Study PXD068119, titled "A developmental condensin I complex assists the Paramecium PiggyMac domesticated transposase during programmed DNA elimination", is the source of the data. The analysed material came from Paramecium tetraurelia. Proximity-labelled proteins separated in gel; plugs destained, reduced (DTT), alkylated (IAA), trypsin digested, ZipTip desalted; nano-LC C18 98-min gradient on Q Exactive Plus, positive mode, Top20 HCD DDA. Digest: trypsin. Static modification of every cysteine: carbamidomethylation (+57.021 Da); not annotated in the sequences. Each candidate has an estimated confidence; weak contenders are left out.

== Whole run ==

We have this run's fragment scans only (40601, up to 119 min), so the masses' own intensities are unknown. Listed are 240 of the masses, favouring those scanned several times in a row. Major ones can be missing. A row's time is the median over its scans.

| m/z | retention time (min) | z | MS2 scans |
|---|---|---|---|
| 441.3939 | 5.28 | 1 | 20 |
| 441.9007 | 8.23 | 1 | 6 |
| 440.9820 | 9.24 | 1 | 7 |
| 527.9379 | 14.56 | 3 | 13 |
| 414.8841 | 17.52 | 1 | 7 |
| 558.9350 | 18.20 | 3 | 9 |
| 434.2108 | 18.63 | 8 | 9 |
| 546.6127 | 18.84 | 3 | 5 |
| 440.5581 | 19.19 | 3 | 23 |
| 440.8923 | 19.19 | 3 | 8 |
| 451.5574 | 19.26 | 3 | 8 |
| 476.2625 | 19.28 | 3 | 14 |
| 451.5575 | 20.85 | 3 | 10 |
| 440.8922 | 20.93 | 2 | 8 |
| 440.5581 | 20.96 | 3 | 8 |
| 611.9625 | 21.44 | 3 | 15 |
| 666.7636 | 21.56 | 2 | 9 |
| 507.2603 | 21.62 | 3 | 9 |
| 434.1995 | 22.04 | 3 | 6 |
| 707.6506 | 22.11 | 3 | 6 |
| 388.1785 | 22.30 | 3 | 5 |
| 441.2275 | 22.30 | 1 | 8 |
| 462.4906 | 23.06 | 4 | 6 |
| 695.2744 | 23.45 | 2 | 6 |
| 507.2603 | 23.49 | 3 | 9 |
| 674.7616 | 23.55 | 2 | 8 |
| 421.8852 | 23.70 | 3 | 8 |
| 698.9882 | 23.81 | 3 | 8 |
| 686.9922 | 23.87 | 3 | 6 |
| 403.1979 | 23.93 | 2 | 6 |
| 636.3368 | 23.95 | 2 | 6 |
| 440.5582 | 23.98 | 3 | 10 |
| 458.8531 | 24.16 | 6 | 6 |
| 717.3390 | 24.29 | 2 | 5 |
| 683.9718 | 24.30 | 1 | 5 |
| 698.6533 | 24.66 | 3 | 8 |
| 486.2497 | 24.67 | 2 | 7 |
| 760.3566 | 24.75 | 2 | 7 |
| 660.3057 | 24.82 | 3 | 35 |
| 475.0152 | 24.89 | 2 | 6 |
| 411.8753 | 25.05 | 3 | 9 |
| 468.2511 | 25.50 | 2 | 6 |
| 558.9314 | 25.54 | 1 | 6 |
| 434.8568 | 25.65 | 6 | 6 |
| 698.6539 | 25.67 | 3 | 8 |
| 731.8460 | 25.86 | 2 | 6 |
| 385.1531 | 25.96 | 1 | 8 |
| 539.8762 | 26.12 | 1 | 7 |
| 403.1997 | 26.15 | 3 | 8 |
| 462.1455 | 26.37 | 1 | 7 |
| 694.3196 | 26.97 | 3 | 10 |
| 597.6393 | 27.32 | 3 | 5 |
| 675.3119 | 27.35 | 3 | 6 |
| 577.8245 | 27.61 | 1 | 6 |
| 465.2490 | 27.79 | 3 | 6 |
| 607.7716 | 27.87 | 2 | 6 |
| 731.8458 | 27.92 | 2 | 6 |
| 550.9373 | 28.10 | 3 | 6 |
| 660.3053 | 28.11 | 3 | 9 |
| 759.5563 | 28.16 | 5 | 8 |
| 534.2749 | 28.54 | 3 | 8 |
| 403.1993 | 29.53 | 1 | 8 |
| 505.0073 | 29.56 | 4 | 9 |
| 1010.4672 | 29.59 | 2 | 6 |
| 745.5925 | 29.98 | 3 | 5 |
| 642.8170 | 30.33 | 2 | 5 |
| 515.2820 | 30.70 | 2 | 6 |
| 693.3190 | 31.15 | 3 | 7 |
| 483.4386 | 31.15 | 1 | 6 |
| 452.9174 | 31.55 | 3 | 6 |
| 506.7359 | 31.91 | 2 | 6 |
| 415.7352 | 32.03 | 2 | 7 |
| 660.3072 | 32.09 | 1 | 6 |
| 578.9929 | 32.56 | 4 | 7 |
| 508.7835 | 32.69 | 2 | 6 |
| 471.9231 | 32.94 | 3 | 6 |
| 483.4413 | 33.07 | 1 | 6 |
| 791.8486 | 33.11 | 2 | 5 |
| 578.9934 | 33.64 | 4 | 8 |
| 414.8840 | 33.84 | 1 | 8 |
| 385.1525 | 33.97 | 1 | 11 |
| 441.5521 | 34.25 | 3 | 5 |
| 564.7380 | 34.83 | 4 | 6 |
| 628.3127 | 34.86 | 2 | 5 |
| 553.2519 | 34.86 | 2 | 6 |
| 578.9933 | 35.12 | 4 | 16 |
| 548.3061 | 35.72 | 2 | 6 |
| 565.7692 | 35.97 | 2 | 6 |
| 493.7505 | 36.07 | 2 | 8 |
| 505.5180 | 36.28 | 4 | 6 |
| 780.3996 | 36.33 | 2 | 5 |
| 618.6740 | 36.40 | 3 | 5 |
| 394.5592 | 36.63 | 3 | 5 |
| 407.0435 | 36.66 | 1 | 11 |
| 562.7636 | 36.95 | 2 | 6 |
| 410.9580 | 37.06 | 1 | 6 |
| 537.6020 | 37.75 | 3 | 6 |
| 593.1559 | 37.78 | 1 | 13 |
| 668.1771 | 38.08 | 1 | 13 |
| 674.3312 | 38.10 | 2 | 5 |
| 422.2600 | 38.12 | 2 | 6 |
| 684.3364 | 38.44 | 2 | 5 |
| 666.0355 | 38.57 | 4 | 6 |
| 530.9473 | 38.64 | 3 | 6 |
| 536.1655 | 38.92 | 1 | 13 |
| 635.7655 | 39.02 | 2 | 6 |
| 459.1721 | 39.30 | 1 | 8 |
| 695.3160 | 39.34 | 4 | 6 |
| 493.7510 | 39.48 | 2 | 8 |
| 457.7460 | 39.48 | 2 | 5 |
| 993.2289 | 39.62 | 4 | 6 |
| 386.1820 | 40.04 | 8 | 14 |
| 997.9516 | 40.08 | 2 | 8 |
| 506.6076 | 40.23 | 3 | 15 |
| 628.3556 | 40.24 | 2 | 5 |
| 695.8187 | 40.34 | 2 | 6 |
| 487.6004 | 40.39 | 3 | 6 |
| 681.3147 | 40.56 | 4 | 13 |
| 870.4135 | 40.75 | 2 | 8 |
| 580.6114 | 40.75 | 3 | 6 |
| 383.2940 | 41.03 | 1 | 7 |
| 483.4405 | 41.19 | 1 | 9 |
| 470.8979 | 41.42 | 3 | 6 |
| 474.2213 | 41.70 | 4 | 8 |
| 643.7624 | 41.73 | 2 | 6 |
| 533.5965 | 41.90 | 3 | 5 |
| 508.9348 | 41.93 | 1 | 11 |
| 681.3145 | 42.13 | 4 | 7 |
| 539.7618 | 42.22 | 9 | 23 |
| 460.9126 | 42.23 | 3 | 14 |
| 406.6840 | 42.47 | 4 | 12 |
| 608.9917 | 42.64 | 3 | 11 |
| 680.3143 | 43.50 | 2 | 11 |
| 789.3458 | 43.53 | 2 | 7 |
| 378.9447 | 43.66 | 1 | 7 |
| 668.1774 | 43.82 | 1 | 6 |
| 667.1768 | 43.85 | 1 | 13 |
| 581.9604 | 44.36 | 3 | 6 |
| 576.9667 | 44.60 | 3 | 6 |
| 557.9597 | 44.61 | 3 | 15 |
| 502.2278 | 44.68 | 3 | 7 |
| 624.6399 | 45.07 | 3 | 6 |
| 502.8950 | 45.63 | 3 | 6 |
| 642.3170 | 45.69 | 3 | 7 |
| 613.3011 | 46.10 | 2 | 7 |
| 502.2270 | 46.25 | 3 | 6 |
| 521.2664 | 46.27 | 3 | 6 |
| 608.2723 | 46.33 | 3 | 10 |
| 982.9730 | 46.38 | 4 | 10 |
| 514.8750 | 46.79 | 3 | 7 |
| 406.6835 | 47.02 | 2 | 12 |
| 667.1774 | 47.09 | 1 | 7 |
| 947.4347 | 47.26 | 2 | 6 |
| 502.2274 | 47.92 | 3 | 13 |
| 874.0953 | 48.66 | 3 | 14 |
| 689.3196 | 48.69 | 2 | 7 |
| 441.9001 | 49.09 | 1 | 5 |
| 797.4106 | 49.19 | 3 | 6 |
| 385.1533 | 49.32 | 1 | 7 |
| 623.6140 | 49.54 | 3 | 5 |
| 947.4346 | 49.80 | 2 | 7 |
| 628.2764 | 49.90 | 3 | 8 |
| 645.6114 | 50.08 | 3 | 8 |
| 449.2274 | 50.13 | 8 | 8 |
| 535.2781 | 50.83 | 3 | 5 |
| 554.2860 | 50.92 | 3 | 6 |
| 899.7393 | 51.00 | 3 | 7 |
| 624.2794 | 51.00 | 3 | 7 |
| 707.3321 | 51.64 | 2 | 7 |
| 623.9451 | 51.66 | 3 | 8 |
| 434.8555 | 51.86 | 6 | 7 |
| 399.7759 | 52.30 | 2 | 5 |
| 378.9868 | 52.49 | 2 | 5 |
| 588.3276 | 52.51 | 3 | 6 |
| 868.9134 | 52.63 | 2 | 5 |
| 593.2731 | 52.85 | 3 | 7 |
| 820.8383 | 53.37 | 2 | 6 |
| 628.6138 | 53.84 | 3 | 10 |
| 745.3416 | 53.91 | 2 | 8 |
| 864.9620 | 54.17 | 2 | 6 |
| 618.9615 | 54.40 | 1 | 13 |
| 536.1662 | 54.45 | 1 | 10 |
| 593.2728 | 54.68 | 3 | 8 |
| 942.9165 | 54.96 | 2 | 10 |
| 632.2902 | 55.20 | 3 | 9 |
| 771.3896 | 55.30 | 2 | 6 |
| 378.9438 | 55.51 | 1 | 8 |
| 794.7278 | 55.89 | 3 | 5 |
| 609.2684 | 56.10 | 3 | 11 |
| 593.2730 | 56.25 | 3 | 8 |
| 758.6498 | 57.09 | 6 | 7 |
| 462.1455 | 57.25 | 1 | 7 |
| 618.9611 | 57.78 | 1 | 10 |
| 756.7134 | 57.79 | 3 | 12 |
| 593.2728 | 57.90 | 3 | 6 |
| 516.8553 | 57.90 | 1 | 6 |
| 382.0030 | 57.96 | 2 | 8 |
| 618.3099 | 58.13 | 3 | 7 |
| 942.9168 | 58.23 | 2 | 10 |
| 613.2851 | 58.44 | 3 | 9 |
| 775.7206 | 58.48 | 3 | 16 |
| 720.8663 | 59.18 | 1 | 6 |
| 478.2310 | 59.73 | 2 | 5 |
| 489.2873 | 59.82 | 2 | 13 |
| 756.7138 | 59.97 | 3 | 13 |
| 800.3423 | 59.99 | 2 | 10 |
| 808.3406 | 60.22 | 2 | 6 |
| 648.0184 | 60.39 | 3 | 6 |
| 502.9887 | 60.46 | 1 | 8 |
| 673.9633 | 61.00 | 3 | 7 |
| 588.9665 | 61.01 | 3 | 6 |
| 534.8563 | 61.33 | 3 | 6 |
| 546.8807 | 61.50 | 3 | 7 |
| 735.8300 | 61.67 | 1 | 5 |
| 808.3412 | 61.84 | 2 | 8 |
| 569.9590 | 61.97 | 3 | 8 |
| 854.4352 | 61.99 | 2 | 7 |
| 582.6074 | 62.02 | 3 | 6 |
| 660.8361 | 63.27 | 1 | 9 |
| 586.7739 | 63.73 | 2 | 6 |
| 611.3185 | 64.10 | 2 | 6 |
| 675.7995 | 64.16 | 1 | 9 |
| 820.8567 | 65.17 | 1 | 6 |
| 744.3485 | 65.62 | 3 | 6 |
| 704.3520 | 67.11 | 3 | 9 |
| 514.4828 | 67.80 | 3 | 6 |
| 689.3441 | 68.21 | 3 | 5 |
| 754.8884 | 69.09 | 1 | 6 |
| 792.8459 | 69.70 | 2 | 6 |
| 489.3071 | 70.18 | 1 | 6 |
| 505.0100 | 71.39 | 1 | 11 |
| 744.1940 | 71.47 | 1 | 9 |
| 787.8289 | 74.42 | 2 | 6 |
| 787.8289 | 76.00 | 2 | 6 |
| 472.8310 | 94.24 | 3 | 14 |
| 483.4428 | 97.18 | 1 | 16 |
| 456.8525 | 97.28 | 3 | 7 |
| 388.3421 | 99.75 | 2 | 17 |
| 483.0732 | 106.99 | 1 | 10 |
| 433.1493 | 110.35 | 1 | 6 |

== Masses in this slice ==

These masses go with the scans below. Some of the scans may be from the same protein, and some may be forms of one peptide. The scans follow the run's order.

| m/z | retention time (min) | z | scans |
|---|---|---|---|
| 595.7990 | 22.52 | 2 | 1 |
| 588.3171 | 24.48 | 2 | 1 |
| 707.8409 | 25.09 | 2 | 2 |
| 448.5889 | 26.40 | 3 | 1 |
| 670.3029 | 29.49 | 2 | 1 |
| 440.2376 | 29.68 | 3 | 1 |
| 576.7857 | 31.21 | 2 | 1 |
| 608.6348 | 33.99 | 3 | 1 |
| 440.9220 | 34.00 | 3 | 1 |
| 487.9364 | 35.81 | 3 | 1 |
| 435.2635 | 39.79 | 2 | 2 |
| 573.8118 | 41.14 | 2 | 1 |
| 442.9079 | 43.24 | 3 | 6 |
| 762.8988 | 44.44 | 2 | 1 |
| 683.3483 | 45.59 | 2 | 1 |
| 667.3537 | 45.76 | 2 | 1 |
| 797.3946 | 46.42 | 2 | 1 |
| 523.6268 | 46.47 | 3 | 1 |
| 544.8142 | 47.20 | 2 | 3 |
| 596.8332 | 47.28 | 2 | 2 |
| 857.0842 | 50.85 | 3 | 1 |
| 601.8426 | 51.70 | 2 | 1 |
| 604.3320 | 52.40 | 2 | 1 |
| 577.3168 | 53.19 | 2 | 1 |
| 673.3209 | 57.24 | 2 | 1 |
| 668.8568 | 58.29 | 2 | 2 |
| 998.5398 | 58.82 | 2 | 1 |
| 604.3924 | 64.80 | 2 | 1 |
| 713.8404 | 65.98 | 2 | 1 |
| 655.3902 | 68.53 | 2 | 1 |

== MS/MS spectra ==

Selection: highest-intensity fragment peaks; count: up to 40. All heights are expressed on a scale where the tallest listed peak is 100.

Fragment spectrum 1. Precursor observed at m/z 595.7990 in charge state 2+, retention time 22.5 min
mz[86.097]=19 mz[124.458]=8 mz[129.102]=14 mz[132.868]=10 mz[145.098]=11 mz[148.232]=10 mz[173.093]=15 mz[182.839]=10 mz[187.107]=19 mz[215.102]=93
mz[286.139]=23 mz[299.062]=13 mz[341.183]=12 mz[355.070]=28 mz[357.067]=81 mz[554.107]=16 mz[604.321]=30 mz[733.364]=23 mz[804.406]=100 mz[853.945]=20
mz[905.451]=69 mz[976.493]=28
Fragment matches: y6 = 604.321, y7 = 733.364, y8 = 804.406, y9 = 905.451, y10 = 976.493, b2 = 215.102, b3 = 286.139, y1-H2O = 129.102, a2 = 187.107, int AT-CO = 145.098, int AT = 173.093
Peptide call: VDATAEASVAEK 0.90

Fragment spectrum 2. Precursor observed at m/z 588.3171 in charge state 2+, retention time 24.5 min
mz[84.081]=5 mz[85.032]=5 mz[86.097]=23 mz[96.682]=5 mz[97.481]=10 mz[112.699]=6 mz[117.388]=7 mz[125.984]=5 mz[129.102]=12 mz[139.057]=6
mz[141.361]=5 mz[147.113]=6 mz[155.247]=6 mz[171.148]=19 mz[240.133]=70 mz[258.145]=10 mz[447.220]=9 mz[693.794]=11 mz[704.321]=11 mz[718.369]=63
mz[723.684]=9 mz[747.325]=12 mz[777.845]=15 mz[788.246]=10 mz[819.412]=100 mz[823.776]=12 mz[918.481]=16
Fragment matches: y1 = 147.113, y4 = 447.220, y7 = 718.369, y8 = 819.412, y9 = 918.481, b3 = 258.145, y1-H2O = 129.102, b3-H2O = 240.133, imm(K-NH3) = 84.081, imm(L/I) = 86.097
Peptide call: GTVVTGTIDQGK 0.90

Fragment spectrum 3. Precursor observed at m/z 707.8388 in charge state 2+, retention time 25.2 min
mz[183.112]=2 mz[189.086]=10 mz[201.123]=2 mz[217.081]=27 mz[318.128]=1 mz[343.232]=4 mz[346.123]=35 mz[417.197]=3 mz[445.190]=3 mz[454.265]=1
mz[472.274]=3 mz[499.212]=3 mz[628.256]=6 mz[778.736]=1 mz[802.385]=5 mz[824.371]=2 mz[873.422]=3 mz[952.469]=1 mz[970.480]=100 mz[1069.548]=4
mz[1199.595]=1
Fragment matches: y3 = 343.232, y4 = 472.274, y7 = 802.385, y8 = 873.422, y9 = 970.480, y10 = 1069.548, b2 = 217.081, b3 = 346.123, b4 = 445.190, y4-H2O = 454.265, y9-H2O = 952.469, a2 = 189.086, a3 = 318.128, a4 = 417.197, int PATND = 499.212, int PATNDE = 628.256
Peptide call: SEEVPATNDEPVK 0.99

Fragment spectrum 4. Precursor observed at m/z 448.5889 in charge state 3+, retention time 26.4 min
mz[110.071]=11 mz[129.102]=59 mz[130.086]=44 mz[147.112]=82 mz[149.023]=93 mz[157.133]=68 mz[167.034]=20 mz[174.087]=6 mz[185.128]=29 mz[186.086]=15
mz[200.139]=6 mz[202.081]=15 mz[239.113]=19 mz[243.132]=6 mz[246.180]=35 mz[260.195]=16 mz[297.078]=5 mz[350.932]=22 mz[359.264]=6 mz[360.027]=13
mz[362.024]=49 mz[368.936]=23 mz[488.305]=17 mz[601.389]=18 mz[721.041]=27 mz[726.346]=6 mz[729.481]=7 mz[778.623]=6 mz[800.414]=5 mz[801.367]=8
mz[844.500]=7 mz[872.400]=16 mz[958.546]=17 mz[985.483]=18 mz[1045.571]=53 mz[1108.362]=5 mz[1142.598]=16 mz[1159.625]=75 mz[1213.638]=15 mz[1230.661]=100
Fragment matches: y1 = 147.112, y2 = 246.180, y3 = 359.264, y4 = 488.305, y5 = 601.389, y6 = 729.481, y7 = 844.500, y8 = 958.546, y10 = 1159.625, y11 = 1230.661, b2 = 185.128, b9 = 985.483, y1-H2O = 129.102, y1-NH3 = 130.086, y10-NH3 = 1142.598, y11-NH3 = 1213.638, b7-NH3 = 726.346, a2 = 157.133, int NS-CO = 174.087, int AN = 186.086, int NS = 202.081, int LE = 243.132
Peptide call: LANSNDKLEIVK 0.99

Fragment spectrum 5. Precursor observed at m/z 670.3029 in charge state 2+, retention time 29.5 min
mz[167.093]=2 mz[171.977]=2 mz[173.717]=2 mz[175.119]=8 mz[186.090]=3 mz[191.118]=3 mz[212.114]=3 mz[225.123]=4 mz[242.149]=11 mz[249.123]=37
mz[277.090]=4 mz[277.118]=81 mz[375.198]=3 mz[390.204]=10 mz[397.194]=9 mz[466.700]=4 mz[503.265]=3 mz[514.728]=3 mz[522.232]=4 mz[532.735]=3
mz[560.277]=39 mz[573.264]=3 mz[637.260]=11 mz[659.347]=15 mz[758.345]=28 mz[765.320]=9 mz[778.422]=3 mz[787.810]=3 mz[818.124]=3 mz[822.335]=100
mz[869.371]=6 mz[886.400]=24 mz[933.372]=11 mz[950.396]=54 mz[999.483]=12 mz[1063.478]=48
Fragment matches: y1 = 175.119, y3 = 375.198, y4 = 522.232, y5 = 637.260, y6 = 765.320, y7 = 822.335, y8 = 950.396, y9 = 1063.478, b2 = 277.118, b3 = 390.204, y5-CH4SO = 573.264, y7-CH4SO = 758.345, y8-CH4SO = 886.400, y8-NH3 = 933.372, y8-H2O++ = 466.700, y9-CH4SO = 999.483, a2 = 249.123, int IQ = 242.149
Peptide call: FEIQGQDM[Oxidation]AER 0.99

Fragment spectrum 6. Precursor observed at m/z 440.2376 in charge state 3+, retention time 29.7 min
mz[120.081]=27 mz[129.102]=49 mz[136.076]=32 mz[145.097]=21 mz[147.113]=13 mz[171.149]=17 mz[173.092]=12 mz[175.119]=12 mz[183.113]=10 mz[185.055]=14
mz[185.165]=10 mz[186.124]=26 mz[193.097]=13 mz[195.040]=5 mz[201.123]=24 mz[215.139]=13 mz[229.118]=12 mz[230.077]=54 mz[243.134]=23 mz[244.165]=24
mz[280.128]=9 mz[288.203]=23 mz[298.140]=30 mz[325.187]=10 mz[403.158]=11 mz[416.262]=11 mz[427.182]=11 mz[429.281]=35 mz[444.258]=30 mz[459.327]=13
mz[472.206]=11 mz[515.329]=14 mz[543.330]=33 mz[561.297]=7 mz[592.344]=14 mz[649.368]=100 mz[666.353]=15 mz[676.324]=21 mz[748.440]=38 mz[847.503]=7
Fragment matches: y1 = 147.113, y2 = 244.165, y4 = 429.281, y5 = 592.344, y6 = 649.368, y6++ = 325.187, y7 = 748.440, y8 = 847.503, b2 = 230.077, b4 = 472.206, y1-H2O = 129.102, imm(Y) = 136.076
Peptide call: DNIEVVGYGKPK 0.99

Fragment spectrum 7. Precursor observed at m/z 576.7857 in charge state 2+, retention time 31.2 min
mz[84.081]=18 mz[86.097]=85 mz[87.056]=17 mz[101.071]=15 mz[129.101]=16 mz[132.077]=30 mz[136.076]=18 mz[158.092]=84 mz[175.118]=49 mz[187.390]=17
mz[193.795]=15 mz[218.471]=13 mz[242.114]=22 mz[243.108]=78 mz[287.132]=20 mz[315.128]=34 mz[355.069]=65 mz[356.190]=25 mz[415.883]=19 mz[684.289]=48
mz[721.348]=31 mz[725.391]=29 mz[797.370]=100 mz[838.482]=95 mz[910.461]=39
Fragment matches: y1 = 175.118, y6 = 684.289, y7 = 797.370, y8 = 910.461, b2 = 243.108, b3 = 356.190, y1-NH3 = 158.092, a1 = 87.056, imm(L/I) = 86.097, imm(Q) = 101.071, imm(Y) = 136.076
Peptide call: NQIIDYSSGR 0.90

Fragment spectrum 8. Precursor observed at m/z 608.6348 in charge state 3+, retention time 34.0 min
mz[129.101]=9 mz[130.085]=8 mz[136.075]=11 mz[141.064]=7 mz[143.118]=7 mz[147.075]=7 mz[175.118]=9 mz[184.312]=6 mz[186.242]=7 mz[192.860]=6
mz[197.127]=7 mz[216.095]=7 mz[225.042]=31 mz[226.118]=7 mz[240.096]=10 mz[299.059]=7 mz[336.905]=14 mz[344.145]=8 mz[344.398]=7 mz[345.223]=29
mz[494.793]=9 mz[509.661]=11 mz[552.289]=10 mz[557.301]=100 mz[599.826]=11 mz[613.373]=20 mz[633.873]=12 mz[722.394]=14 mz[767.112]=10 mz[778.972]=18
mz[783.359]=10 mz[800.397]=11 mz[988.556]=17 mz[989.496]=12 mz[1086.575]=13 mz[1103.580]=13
Fragment matches: y1 = 175.118, y3 = 345.223, y5 = 557.301, y7 = 800.397, y7-NH3 = 783.359, a2 = 143.118
Peptide call: LGSIHDVQSSQDPDGLR 0.90

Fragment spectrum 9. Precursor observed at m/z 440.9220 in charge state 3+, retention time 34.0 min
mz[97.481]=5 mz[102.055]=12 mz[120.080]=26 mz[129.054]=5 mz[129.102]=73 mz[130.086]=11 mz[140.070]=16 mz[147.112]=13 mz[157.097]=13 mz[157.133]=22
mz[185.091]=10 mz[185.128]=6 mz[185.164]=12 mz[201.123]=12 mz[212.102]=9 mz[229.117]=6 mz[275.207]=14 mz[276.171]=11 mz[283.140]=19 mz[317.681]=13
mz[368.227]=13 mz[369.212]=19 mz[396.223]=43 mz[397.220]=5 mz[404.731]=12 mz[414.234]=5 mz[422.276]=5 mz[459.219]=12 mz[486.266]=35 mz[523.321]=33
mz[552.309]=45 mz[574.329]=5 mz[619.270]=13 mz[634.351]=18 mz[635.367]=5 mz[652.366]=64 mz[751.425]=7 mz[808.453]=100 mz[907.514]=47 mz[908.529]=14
Fragment matches: y1 = 147.112, y2 = 275.207, y3 = 422.276, y4 = 523.321, y5 = 652.366, y6 = 751.425, y7 = 808.453, y7++ = 404.731, y8 = 907.514, b4 = 414.234, y1-H2O = 129.102, y1-NH3 = 130.086, y5-H2O = 634.351, y5-H2O++ = 317.681, b2-H2O = 212.102, b3-H2O = 283.140, b4-H2O = 396.223, b6-H2O = 552.309, int VG = 157.097, int AI-CO = 157.133, int AI = 185.128, int VE-CO = 201.123, int VE = 229.117, int FK = 276.171, imm(E) = 102.055, imm(F) = 120.080
Peptide call: QTAIVGVETFKK 0.99

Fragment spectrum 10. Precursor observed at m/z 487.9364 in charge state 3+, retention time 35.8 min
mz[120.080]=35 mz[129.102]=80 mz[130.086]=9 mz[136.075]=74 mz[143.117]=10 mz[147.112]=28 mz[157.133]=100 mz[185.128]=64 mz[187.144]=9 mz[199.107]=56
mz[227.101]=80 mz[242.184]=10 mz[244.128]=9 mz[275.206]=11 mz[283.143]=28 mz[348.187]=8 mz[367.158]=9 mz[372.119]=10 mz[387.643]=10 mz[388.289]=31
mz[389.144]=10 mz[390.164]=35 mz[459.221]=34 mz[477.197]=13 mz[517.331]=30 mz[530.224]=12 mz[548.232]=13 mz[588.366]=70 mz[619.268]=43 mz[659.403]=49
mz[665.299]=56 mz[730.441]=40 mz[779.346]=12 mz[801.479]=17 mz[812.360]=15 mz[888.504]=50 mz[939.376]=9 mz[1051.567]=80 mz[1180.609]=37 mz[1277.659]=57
Fragment matches: y1 = 147.112, y2 = 275.206, y3 = 388.289, y4 = 517.331, y5 = 588.366, y6 = 659.403, y7 = 730.441, y8 = 801.479, y9 = 888.504, y10 = 1051.567, y11 = 1180.609, y12 = 1277.659, b2 = 185.128, y1-H2O = 129.102, y1-NH3 = 130.086, a2 = 157.133, int PE-CO = 199.107, int PE = 227.101, int LK = 242.184, int PEY = 390.164, int PEYS = 477.197, int PEYSA = 548.232, int PEYSAA = 619.268, imm(Y) = 136.075
Peptide call: LAPEYSAAAAELKK 0.99

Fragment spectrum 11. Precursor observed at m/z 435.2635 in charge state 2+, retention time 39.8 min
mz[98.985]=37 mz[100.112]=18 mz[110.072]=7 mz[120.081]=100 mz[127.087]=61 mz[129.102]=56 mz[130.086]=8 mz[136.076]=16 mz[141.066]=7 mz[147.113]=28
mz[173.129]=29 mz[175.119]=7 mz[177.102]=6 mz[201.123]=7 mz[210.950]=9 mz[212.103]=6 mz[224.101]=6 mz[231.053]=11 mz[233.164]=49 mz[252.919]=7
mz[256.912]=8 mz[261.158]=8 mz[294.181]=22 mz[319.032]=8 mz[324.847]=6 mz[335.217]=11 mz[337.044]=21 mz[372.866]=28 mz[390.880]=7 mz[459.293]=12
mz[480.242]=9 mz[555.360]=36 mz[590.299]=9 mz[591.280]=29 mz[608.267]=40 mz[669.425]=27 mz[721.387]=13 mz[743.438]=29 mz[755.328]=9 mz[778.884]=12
Fragment matches: no ion series assigned
Peptide call: unidentified

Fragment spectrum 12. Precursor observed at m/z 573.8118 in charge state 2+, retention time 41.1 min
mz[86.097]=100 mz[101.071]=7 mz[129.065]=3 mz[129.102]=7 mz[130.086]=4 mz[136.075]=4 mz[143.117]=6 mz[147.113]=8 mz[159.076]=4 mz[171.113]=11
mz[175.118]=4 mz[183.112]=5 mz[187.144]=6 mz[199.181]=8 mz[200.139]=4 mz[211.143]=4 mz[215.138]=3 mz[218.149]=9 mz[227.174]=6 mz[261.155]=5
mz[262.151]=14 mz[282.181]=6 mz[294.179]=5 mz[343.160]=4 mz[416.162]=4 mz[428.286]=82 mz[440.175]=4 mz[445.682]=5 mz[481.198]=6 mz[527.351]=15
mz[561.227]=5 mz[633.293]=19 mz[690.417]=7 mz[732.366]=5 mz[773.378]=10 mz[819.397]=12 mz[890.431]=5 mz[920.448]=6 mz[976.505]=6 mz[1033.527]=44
Fragment matches: y1 = 147.113, y2 = 218.149, y4 = 428.286, y5 = 527.351, y6 = 690.417, y9 = 976.505, y10 = 1033.527, b2 = 171.113, b4 = 343.160, y1-H2O = 129.102, y1-NH3 = 130.086, b5-NH3 = 440.175, a2 = 143.117, a3 = 200.139, int PL = 211.143, int PLA = 282.181, imm(L/I) = 86.097, imm(Y) = 136.075
Peptide call: IGGDNYVPLAK 0.99

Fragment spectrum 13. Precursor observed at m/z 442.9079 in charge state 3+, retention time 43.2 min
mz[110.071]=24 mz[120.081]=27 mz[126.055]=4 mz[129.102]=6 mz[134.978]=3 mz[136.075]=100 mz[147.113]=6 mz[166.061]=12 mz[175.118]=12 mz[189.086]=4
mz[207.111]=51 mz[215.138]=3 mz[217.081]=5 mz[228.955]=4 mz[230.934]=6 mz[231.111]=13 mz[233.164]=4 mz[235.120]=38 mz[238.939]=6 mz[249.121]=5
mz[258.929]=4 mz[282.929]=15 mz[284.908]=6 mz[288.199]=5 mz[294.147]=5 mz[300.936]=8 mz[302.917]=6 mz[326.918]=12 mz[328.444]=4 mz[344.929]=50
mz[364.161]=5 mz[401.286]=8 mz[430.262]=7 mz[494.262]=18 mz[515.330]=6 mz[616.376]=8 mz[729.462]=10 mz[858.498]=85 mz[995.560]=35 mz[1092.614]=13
Fragment matches: y1 = 175.118, y2 = 288.199, y3 = 401.286, y4 = 515.330, y5 = 616.376, y6 = 729.462, y7 = 858.498, y8 = 995.560, y9 = 1092.614, a2 = 207.111, int IT = 215.138, int PH = 235.120, int PHE = 364.161, imm(H) = 110.071, imm(Y) = 136.075
Peptide call: AYPHEITNILR 0.90

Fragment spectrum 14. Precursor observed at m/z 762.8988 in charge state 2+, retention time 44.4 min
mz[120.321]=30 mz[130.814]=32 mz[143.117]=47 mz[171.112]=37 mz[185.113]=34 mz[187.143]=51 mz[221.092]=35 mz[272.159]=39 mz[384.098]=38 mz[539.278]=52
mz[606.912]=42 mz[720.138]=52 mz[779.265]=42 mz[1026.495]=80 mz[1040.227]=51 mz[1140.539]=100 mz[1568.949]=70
Fragment matches: y4 = 539.278, y9 = 1026.495, y10 = 1140.539, b2 = 171.112, b3 = 272.159, a2 = 143.117
Peptide call: GITINSATVEYQTK 0.90

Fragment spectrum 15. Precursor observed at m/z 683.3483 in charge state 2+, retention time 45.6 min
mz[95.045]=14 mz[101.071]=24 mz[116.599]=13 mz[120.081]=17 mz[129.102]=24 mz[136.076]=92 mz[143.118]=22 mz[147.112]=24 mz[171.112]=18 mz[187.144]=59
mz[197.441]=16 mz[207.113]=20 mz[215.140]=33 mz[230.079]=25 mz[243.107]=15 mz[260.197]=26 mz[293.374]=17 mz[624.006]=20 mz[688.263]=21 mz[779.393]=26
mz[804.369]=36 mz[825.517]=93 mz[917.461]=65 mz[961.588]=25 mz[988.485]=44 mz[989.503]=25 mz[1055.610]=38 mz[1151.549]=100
Fragment matches: y1 = 147.112, y2 = 260.197, y7 = 804.369, y8 = 917.461, y9 = 988.485, y10 = 1151.549, b2 = 215.140, y1-H2O = 129.102, a2 = 187.144, imm(Q) = 101.071, imm(Y) = 136.076
Peptide call: ITYALEDDGQIK 0.99

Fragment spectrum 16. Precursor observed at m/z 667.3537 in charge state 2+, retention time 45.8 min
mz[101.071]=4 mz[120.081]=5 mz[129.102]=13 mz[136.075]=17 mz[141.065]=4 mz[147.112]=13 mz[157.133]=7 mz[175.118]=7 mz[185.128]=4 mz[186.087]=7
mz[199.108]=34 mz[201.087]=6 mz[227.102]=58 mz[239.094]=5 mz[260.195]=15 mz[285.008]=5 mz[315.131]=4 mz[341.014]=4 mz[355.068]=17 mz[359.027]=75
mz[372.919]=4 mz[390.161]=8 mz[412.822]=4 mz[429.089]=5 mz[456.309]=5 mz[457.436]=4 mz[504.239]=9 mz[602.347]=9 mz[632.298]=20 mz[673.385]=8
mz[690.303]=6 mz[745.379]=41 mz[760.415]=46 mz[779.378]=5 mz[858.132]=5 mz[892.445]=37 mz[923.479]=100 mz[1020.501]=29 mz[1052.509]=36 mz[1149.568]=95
Compared with scan 10, the neutral mass is about 128.09 Da lighter. Shared peaks include scan 10's b2 and y1. Moved by the same mass: scan 10's y3 to 260.195 (y2 here), y7 to 602.347 (y6 here), y8 to 673.385 (y7 here), y9 to 760.415 (y8 here), y10 to 923.479 (y9 here).
Fragment matches: y1 = 147.112, y2 = 260.195, y6 = 602.347, y7 = 673.385, y8 = 760.415, y9 = 923.479, y10 = 1052.509, y11 = 1149.568, b2 = 185.128, y1-H2O = 129.102, a2 = 157.133, int PE-CO = 199.108, int AE = 201.087, int PE = 227.102, int PEY = 390.161, imm(Y) = 136.075
Peptide call: LAPEYSAAAAELK 0.99
Probable co-eluting peptide: GGAEQFIQEAER (2+), giving y1 = 175.118, b3 = 186.087, b4 = 315.131, y4 = 504.239, y5 = 632.298, y6 = 745.379, y7 = 892.445, y8 = 1020.501

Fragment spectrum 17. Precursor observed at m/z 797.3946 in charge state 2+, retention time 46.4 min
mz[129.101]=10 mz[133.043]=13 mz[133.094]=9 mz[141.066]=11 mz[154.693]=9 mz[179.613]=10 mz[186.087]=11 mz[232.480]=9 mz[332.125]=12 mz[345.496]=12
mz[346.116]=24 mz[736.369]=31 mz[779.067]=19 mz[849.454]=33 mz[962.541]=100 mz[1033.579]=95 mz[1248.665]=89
Fragment matches: y6 = 736.369, y7 = 849.454, y8 = 962.541, y9 = 1033.579, y11 = 1248.665, b2 = 186.087, b3 = 346.116, imm(C(cam)) = 133.043
Peptide call: NACSQALLNYNAVR 0.90

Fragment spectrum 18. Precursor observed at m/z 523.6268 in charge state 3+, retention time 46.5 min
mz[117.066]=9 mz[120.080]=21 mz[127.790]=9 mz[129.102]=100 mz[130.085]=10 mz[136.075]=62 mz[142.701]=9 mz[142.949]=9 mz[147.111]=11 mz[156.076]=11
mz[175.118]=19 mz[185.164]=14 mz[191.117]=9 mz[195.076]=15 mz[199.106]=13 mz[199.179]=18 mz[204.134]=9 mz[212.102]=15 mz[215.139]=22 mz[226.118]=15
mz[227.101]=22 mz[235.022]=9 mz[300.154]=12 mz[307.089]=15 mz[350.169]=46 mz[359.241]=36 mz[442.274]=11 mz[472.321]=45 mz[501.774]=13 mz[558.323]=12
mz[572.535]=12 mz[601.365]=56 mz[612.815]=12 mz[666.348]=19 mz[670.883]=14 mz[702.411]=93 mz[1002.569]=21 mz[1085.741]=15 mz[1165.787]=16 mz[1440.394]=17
Fragment matches: y1 = 175.118, y3 = 359.241, y4 = 472.321, y5 = 601.365, y6 = 702.411, y10++ = 558.323, b2 = 212.102, b2-NH3 = 195.076
Peptide call: NPEILGDKTELAIR 0.99

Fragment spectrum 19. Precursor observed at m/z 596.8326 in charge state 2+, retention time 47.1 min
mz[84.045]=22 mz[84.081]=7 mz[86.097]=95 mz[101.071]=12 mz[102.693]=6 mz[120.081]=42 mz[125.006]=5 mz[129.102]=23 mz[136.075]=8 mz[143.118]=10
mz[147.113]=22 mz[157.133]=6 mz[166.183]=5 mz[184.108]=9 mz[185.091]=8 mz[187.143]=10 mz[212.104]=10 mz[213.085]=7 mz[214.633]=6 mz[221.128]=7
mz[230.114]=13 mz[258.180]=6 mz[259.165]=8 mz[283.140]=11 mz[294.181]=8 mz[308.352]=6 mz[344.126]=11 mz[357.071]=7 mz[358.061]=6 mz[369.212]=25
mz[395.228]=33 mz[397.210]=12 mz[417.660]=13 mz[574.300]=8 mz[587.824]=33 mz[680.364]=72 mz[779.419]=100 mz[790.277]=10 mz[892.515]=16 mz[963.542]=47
Against scan 9, this peptide measures about 128.09 Da lighter. The peaks in common include scan 9's y1. Moved by the same mass: scan 9's y3 to 294.181 (y2 here), y4 to 395.228 (y3 here), y7 to 680.364 (y6 here), y8 to 779.419 (y7 here).
Fragment matches: y1 = 147.113, y2 = 294.181, y3 = 395.228, y6 = 680.364, y7 = 779.419, y8 = 892.515, y9 = 963.542, b2 = 230.114, y1-H2O = 129.102, b2-H2O = 212.104, b2-NH3 = 213.085, b3-H2O = 283.140, b4-NH3 = 397.210, a1 = 101.071, prec-H2O++ = 587.824, imm(E-H2O) = 84.045, imm(K-NH3) = 84.081, imm(L/I) = 86.097, imm(F) = 120.081
Peptide call: QTAIVGVETFK 0.99

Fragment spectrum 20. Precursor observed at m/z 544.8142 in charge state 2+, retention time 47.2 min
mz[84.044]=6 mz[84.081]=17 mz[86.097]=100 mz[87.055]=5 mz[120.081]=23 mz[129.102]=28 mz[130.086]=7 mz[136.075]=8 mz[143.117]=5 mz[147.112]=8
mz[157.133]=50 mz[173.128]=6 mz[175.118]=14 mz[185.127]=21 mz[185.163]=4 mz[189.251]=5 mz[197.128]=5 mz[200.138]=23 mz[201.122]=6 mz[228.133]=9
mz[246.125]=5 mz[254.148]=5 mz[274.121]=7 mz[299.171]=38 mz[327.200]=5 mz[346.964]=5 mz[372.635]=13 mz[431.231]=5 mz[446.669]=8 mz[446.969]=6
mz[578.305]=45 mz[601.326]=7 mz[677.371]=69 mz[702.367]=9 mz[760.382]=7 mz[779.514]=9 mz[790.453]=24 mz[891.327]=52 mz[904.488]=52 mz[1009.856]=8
Fragment matches: y1 = 175.118, y3 = 431.231, y4 = 578.305, y5 = 677.371, y6 = 790.453, y7 = 904.488, b2 = 185.127, b3 = 299.171, a2 = 157.133, int IN-CO = 200.138, int IN = 228.133, int NIV = 327.200, imm(Q-NH3) = 84.044, imm(L/I) = 86.097, imm(N) = 87.055, imm(F) = 120.081
Peptide call: AINIVFQQR 0.99

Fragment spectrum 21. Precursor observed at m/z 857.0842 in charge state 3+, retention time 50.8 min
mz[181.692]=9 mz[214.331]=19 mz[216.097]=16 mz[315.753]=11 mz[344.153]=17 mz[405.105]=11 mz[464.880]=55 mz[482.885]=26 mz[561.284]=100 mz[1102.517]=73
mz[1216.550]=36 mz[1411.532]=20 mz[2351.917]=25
Fragment matches: y5 = 561.284, y10 = 1102.517, y11 = 1216.550, b2 = 216.097, b3 = 344.153
Peptide call: SQQPQQQSSQIINPDSLEPETSK 0.60

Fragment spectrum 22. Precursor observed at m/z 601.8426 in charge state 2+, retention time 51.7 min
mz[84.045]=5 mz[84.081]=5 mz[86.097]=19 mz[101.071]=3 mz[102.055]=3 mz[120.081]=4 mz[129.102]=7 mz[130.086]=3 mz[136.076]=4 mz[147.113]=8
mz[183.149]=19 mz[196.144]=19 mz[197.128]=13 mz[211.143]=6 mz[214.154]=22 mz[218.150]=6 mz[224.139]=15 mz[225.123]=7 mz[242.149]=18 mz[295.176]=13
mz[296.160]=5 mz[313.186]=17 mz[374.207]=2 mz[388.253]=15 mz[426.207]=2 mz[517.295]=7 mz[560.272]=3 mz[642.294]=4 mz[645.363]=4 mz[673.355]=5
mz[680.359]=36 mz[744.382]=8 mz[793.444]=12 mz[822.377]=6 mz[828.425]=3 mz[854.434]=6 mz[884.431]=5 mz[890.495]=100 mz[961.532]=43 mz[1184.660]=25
Fragment matches: y1 = 147.113, y2 = 218.150, y4 = 388.253, y5 = 517.295, y6 = 680.359, y7 = 793.444, y8 = 890.495, y9 = 961.532, b2 = 242.149, b3 = 313.186, y1-H2O = 129.102, y1-NH3 = 130.086, b2-H2O = 224.139, b2-NH3 = 225.123, b3-H2O = 295.176, b3-NH3 = 296.160, b8-H2O = 854.434, a1 = 101.071, a2 = 214.154, int PI-CO = 183.149, int PI = 211.143, int PIY = 374.207, int PIYEG = 560.272, int PIYEGL = 673.355, imm(E-H2O) = 84.045, imm(K-NH3) = 84.081, imm(L/I) = 86.097, imm(E) = 102.055, imm(Y) = 136.076
Peptide call: QLAPIYEGLAK 0.99

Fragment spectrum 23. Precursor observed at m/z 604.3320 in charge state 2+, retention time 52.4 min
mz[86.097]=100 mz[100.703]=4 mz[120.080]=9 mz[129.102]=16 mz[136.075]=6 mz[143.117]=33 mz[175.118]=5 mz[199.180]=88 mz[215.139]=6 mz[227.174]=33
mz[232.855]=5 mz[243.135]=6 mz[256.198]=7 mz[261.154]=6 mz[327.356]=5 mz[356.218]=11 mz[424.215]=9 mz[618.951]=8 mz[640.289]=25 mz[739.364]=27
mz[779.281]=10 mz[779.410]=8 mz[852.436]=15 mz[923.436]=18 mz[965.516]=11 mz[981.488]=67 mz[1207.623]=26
Fragment matches: y3 = 261.154, y4 = 424.215, y6 = 640.289, y7 = 739.364, y8 = 852.436, y9 = 981.488, b2 = 227.174, b3 = 356.218, y1-H2O = 129.102, a2 = 199.180, imm(L/I) = 86.097, imm(Y) = 136.075
Peptide call: LIEIVDTYGGK 0.99

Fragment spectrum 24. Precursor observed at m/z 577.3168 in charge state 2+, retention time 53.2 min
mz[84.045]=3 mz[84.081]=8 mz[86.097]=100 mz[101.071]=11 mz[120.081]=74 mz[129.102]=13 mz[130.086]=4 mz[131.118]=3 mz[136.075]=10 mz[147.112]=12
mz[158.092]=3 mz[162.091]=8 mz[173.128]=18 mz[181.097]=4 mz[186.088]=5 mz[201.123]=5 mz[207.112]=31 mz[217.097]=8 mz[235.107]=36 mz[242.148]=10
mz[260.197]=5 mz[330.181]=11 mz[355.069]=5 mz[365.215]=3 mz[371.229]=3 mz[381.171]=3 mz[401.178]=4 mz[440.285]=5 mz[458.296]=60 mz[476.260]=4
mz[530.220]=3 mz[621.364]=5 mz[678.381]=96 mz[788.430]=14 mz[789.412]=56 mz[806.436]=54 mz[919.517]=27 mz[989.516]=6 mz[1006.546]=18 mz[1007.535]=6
Fragment matches: y1 = 147.112, y2 = 260.197, y4 = 458.296, y5 = 621.364, y6 = 678.381, y7 = 806.436, y8 = 919.517, y9 = 1006.546, b2 = 235.107, b9 = 1007.535, y1-H2O = 129.102, y1-NH3 = 130.086, y4-H2O = 440.285, y7-H2O = 788.430, y7-NH3 = 789.412, b2-H2O = 217.097, b3-H2O = 330.181, b9-H2O = 989.516, a2 = 207.112, int QG-CO = 158.092, int SI-CO = 173.128, int QG = 186.088, int SI = 201.123, int IQ = 242.148, imm(Q-NH3) = 84.045, imm(K-NH3) = 84.081, imm(L/I) = 86.097, imm(Q) = 101.071, imm(F) = 120.081, imm(Y) = 136.075
Peptide call: FSIQGYPTIK 0.99

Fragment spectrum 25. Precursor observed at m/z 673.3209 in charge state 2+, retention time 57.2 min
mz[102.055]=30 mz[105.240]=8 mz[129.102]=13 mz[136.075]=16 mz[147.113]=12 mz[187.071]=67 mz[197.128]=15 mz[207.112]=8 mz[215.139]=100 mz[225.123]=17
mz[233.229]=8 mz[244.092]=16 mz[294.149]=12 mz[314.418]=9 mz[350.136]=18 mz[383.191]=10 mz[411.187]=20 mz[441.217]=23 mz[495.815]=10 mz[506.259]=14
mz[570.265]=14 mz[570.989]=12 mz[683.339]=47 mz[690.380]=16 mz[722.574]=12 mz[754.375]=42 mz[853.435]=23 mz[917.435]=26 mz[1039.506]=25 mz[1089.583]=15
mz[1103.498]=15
Fragment matches: y1 = 147.113, y2 = 294.149, y3 = 441.217, y4 = 570.265, y5 = 683.339, y6 = 754.375, y7 = 917.435, y9 = 1103.498, y1-H2O = 129.102, y4-CH4SO = 506.259, y6-CH4SO = 690.380, y9-CH4SO = 1039.506, b2-H2O = 225.123, b4-H2O = 411.187, a1 = 102.055, a2 = 215.139, int GE = 187.071, int GEY = 350.136, imm(Y) = 136.075
Peptide call: ELGEYAIEFM[Oxidation]K 0.99

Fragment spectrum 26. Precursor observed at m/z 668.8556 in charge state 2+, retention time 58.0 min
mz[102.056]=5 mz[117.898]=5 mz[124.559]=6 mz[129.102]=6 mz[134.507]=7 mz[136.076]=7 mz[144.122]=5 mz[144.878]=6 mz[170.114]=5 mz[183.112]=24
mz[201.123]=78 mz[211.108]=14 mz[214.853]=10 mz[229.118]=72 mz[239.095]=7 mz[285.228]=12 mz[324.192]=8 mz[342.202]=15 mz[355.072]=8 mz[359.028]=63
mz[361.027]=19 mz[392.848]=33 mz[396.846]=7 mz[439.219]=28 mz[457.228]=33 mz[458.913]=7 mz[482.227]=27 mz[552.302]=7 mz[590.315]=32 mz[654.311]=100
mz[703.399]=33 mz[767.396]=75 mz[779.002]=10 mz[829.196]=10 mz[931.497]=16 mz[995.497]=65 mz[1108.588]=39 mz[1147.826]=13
Fragment matches: y4 = 482.227, y6 = 654.311, y7 = 767.396, y9 = 995.497, y10 = 1108.588, b2 = 229.118, b3 = 342.202, b4 = 457.228, y1-H2O = 129.102, y6-CH4SO = 590.315, y7-CH4SO = 703.399, b2-H2O = 211.108, b3-H2O = 324.192, b4-H2O = 439.219, b5-H2O = 552.302, a1 = 102.056, a2 = 201.123
Peptide call: EVIDLITASM[Oxidation]TK 0.99

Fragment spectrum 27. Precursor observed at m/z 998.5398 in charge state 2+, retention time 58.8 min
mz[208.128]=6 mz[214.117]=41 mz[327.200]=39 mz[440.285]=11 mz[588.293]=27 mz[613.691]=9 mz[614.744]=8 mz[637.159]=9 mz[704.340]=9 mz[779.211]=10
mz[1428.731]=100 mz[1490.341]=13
Fragment matches: y5 = 588.293, y13 = 1428.731, b2 = 214.117, b3 = 327.200, b4 = 440.285
Peptide call: VNIIQPSNTTINLPETNK 0.90

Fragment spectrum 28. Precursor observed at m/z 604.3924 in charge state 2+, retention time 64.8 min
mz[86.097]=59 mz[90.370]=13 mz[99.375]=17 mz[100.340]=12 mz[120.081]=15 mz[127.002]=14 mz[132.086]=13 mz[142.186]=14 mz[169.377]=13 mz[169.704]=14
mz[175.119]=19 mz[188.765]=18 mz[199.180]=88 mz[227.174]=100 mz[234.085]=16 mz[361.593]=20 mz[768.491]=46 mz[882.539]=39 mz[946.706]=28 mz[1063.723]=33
Fragment matches: y7 = 768.491, y8 = 882.539, b2 = 227.174, a2 = 199.180, imm(L/I) = 86.097
Peptide call: LLVNPNIIIAK 0.90

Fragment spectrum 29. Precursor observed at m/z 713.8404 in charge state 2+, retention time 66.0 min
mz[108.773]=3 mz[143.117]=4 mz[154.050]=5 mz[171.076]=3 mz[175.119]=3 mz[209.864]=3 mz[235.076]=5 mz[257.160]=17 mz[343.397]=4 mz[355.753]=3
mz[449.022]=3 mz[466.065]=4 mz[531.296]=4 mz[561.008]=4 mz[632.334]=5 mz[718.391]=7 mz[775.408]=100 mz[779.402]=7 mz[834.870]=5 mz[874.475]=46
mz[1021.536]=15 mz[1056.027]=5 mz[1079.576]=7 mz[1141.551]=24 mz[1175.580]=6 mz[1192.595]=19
Fragment matches: y1 = 175.119, y6 = 718.391, y7 = 775.408, y8 = 874.475, y9 = 1021.536, y11 = 1192.595, b2 = 235.076, y11-NH3 = 1175.580, b2-CH4SO = 171.076
Peptide call: SM[Oxidation]NGFVGPADIFR 0.99

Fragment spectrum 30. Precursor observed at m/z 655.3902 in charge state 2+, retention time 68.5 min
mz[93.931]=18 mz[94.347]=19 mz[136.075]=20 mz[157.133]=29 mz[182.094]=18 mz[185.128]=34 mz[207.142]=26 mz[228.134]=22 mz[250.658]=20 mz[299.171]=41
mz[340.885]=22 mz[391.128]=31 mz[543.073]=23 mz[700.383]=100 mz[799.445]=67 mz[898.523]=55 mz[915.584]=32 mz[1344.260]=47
Fragment matches: y6 = 700.383, y7 = 799.445, y8 = 898.523, b2 = 185.128, b3 = 299.171, a2 = 157.133, int LN = 228.134
Peptide call: ALNLVVPVEDIK 0.90

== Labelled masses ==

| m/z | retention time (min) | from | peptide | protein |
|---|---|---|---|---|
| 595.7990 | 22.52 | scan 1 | VDATAEASVAEK | Protein disulfide-isomerase (A0CHN0) |
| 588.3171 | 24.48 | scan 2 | GTVVTGTIDQGK | Elongation factor Tu (A0EFI6) |
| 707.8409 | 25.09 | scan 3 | SEEVPATNDEPVK | Protein disulfide-isomerase (A0CHN0) |
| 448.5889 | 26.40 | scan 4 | LANSNDKLEIVK | Chromo domain-containing protein (A0BPC3) |
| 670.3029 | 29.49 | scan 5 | FEIQGQDM[Oxidation]AER | Chromo domain-containing protein (A0BPC3) |
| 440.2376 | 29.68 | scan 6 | DNIEVVGYGKPK | Elongation factor Tu (A0EFI6) |
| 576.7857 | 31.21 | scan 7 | NQIIDYSSGR | Protein disulfide-isomerase (A0CHN0) |
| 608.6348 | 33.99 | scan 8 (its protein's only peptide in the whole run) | LGSIHDVQSSQDPDGLR | Uncharacterized protein (A0BJR7) (rests on one peptide) |
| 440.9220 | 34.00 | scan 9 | QTAIVGVETFKK | Elongation factor Tu (A0EFI6) |
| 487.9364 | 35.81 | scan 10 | LAPEYSAAAAELKK | Protein disulfide-isomerase (A0CHN0) |
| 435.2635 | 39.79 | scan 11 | no label | - |
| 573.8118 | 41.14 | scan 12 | IGGDNYVPLAK | Protein disulfide-isomerase (A0CHN0) |
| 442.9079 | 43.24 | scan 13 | AYPHEITNILR | Schlafen AlbA-2 domain-containing protein (A0E3L2) |
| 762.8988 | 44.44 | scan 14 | GITINSATVEYQTK | Elongation factor Tu (A0EFI6) |
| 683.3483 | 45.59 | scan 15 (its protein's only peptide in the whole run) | ITYALEDDGQIK | Activator of Hsp90 ATPase AHSA1-like N-terminal domain-containing protein (A0BQT8) (rests on one peptide) |
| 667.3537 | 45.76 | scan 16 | LAPEYSAAAAELK | Protein disulfide-isomerase (A0CHN0) |
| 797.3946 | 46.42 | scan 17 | NACSQALLNYNAVR | Schlafen AlbA-2 domain-containing protein (A0E3L2) |
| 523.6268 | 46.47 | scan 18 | NPEILGDKTELAIR | Histidine kinase/HSP90-like ATPase domain-containing protein (A0CNZ3) |
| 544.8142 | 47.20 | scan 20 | AINIVFQQR | Protein disulfide-isomerase (A0CHN0) |
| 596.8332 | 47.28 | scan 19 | QTAIVGVETFK | Elongation factor Tu (A0EFI6) |
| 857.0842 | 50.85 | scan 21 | SQQPQQQSSQIINPDSLEPETSK (uncertain) | Myb/SANT-like domain-containing protein (A0E6B3), if the peptide is right |
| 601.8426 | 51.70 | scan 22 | QLAPIYEGLAK | Protein disulfide-isomerase (A0CHN0) |
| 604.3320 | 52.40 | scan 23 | LIEIVDTYGGK | Myb/SANT-like domain-containing protein (A0E6B3) |
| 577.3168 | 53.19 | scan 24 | FSIQGYPTIK | Protein disulfide-isomerase (A0CHN0) |
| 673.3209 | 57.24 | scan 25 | ELGEYAIEFM[Oxidation]K | MmgE/PrpD N-terminal domain-containing protein (A0E2W9) |
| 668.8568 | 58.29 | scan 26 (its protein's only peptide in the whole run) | EVIDLITASM[Oxidation]TK | Bromo domain-containing protein (A0DY59) (rests on one peptide) |
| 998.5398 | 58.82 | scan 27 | VNIIQPSNTTINLPETNK | Chromo domain-containing protein (A0BPC3) |
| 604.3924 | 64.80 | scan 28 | LLVNPNIIIAK | Protein disulfide-isomerase (A0CHN0) |
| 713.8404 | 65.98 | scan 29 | SM[Oxidation]NGFVGPADIFR | MmgE/PrpD N-terminal domain-containing protein (A0E2W9) |
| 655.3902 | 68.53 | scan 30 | ALNLVVPVEDIK | Polyadenylate-binding protein (A0DLY6) |

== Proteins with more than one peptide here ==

- Scans 1, 3, 7, 10, 12, 16, 20, 22, 24 and 28: 10 peptides of Protein disulfide-isomerase (GSPATT00038399001, A0CHN0). These scans cover residues 57-103, 242-250, 354-366, 398-408, 410-420 and 448-457 of its 483 residues.
- Scans 2, 6, 9, 14 and 19: 5 peptides of Elongation factor Tu (GSPATT00026400001, A0EFI6). These scans cover residues 79-92, 246-257 and 262-285 of its 471 residues.
- Scans 4, 5 and 27: 3 peptides of Chromo domain-containing protein (GSPATT00005139001, A0BPC3). These scans cover residues 123-140, 146-157 and 217-227 of its 249 residues.
- Scans 13 and 17: 2 peptides of Schlafen AlbA-2 domain-containing protein (GSPATT00023052001, A0E3L2). These scans cover residues 119-132 and 318-328 of its 344 residues.
- Scans 25 and 29: 2 peptides of MmgE/PrpD N-terminal domain-containing protein (GSPATT00022808001, A0E2W9). These scans cover residues 92-102 and 327-339 of its 607 residues.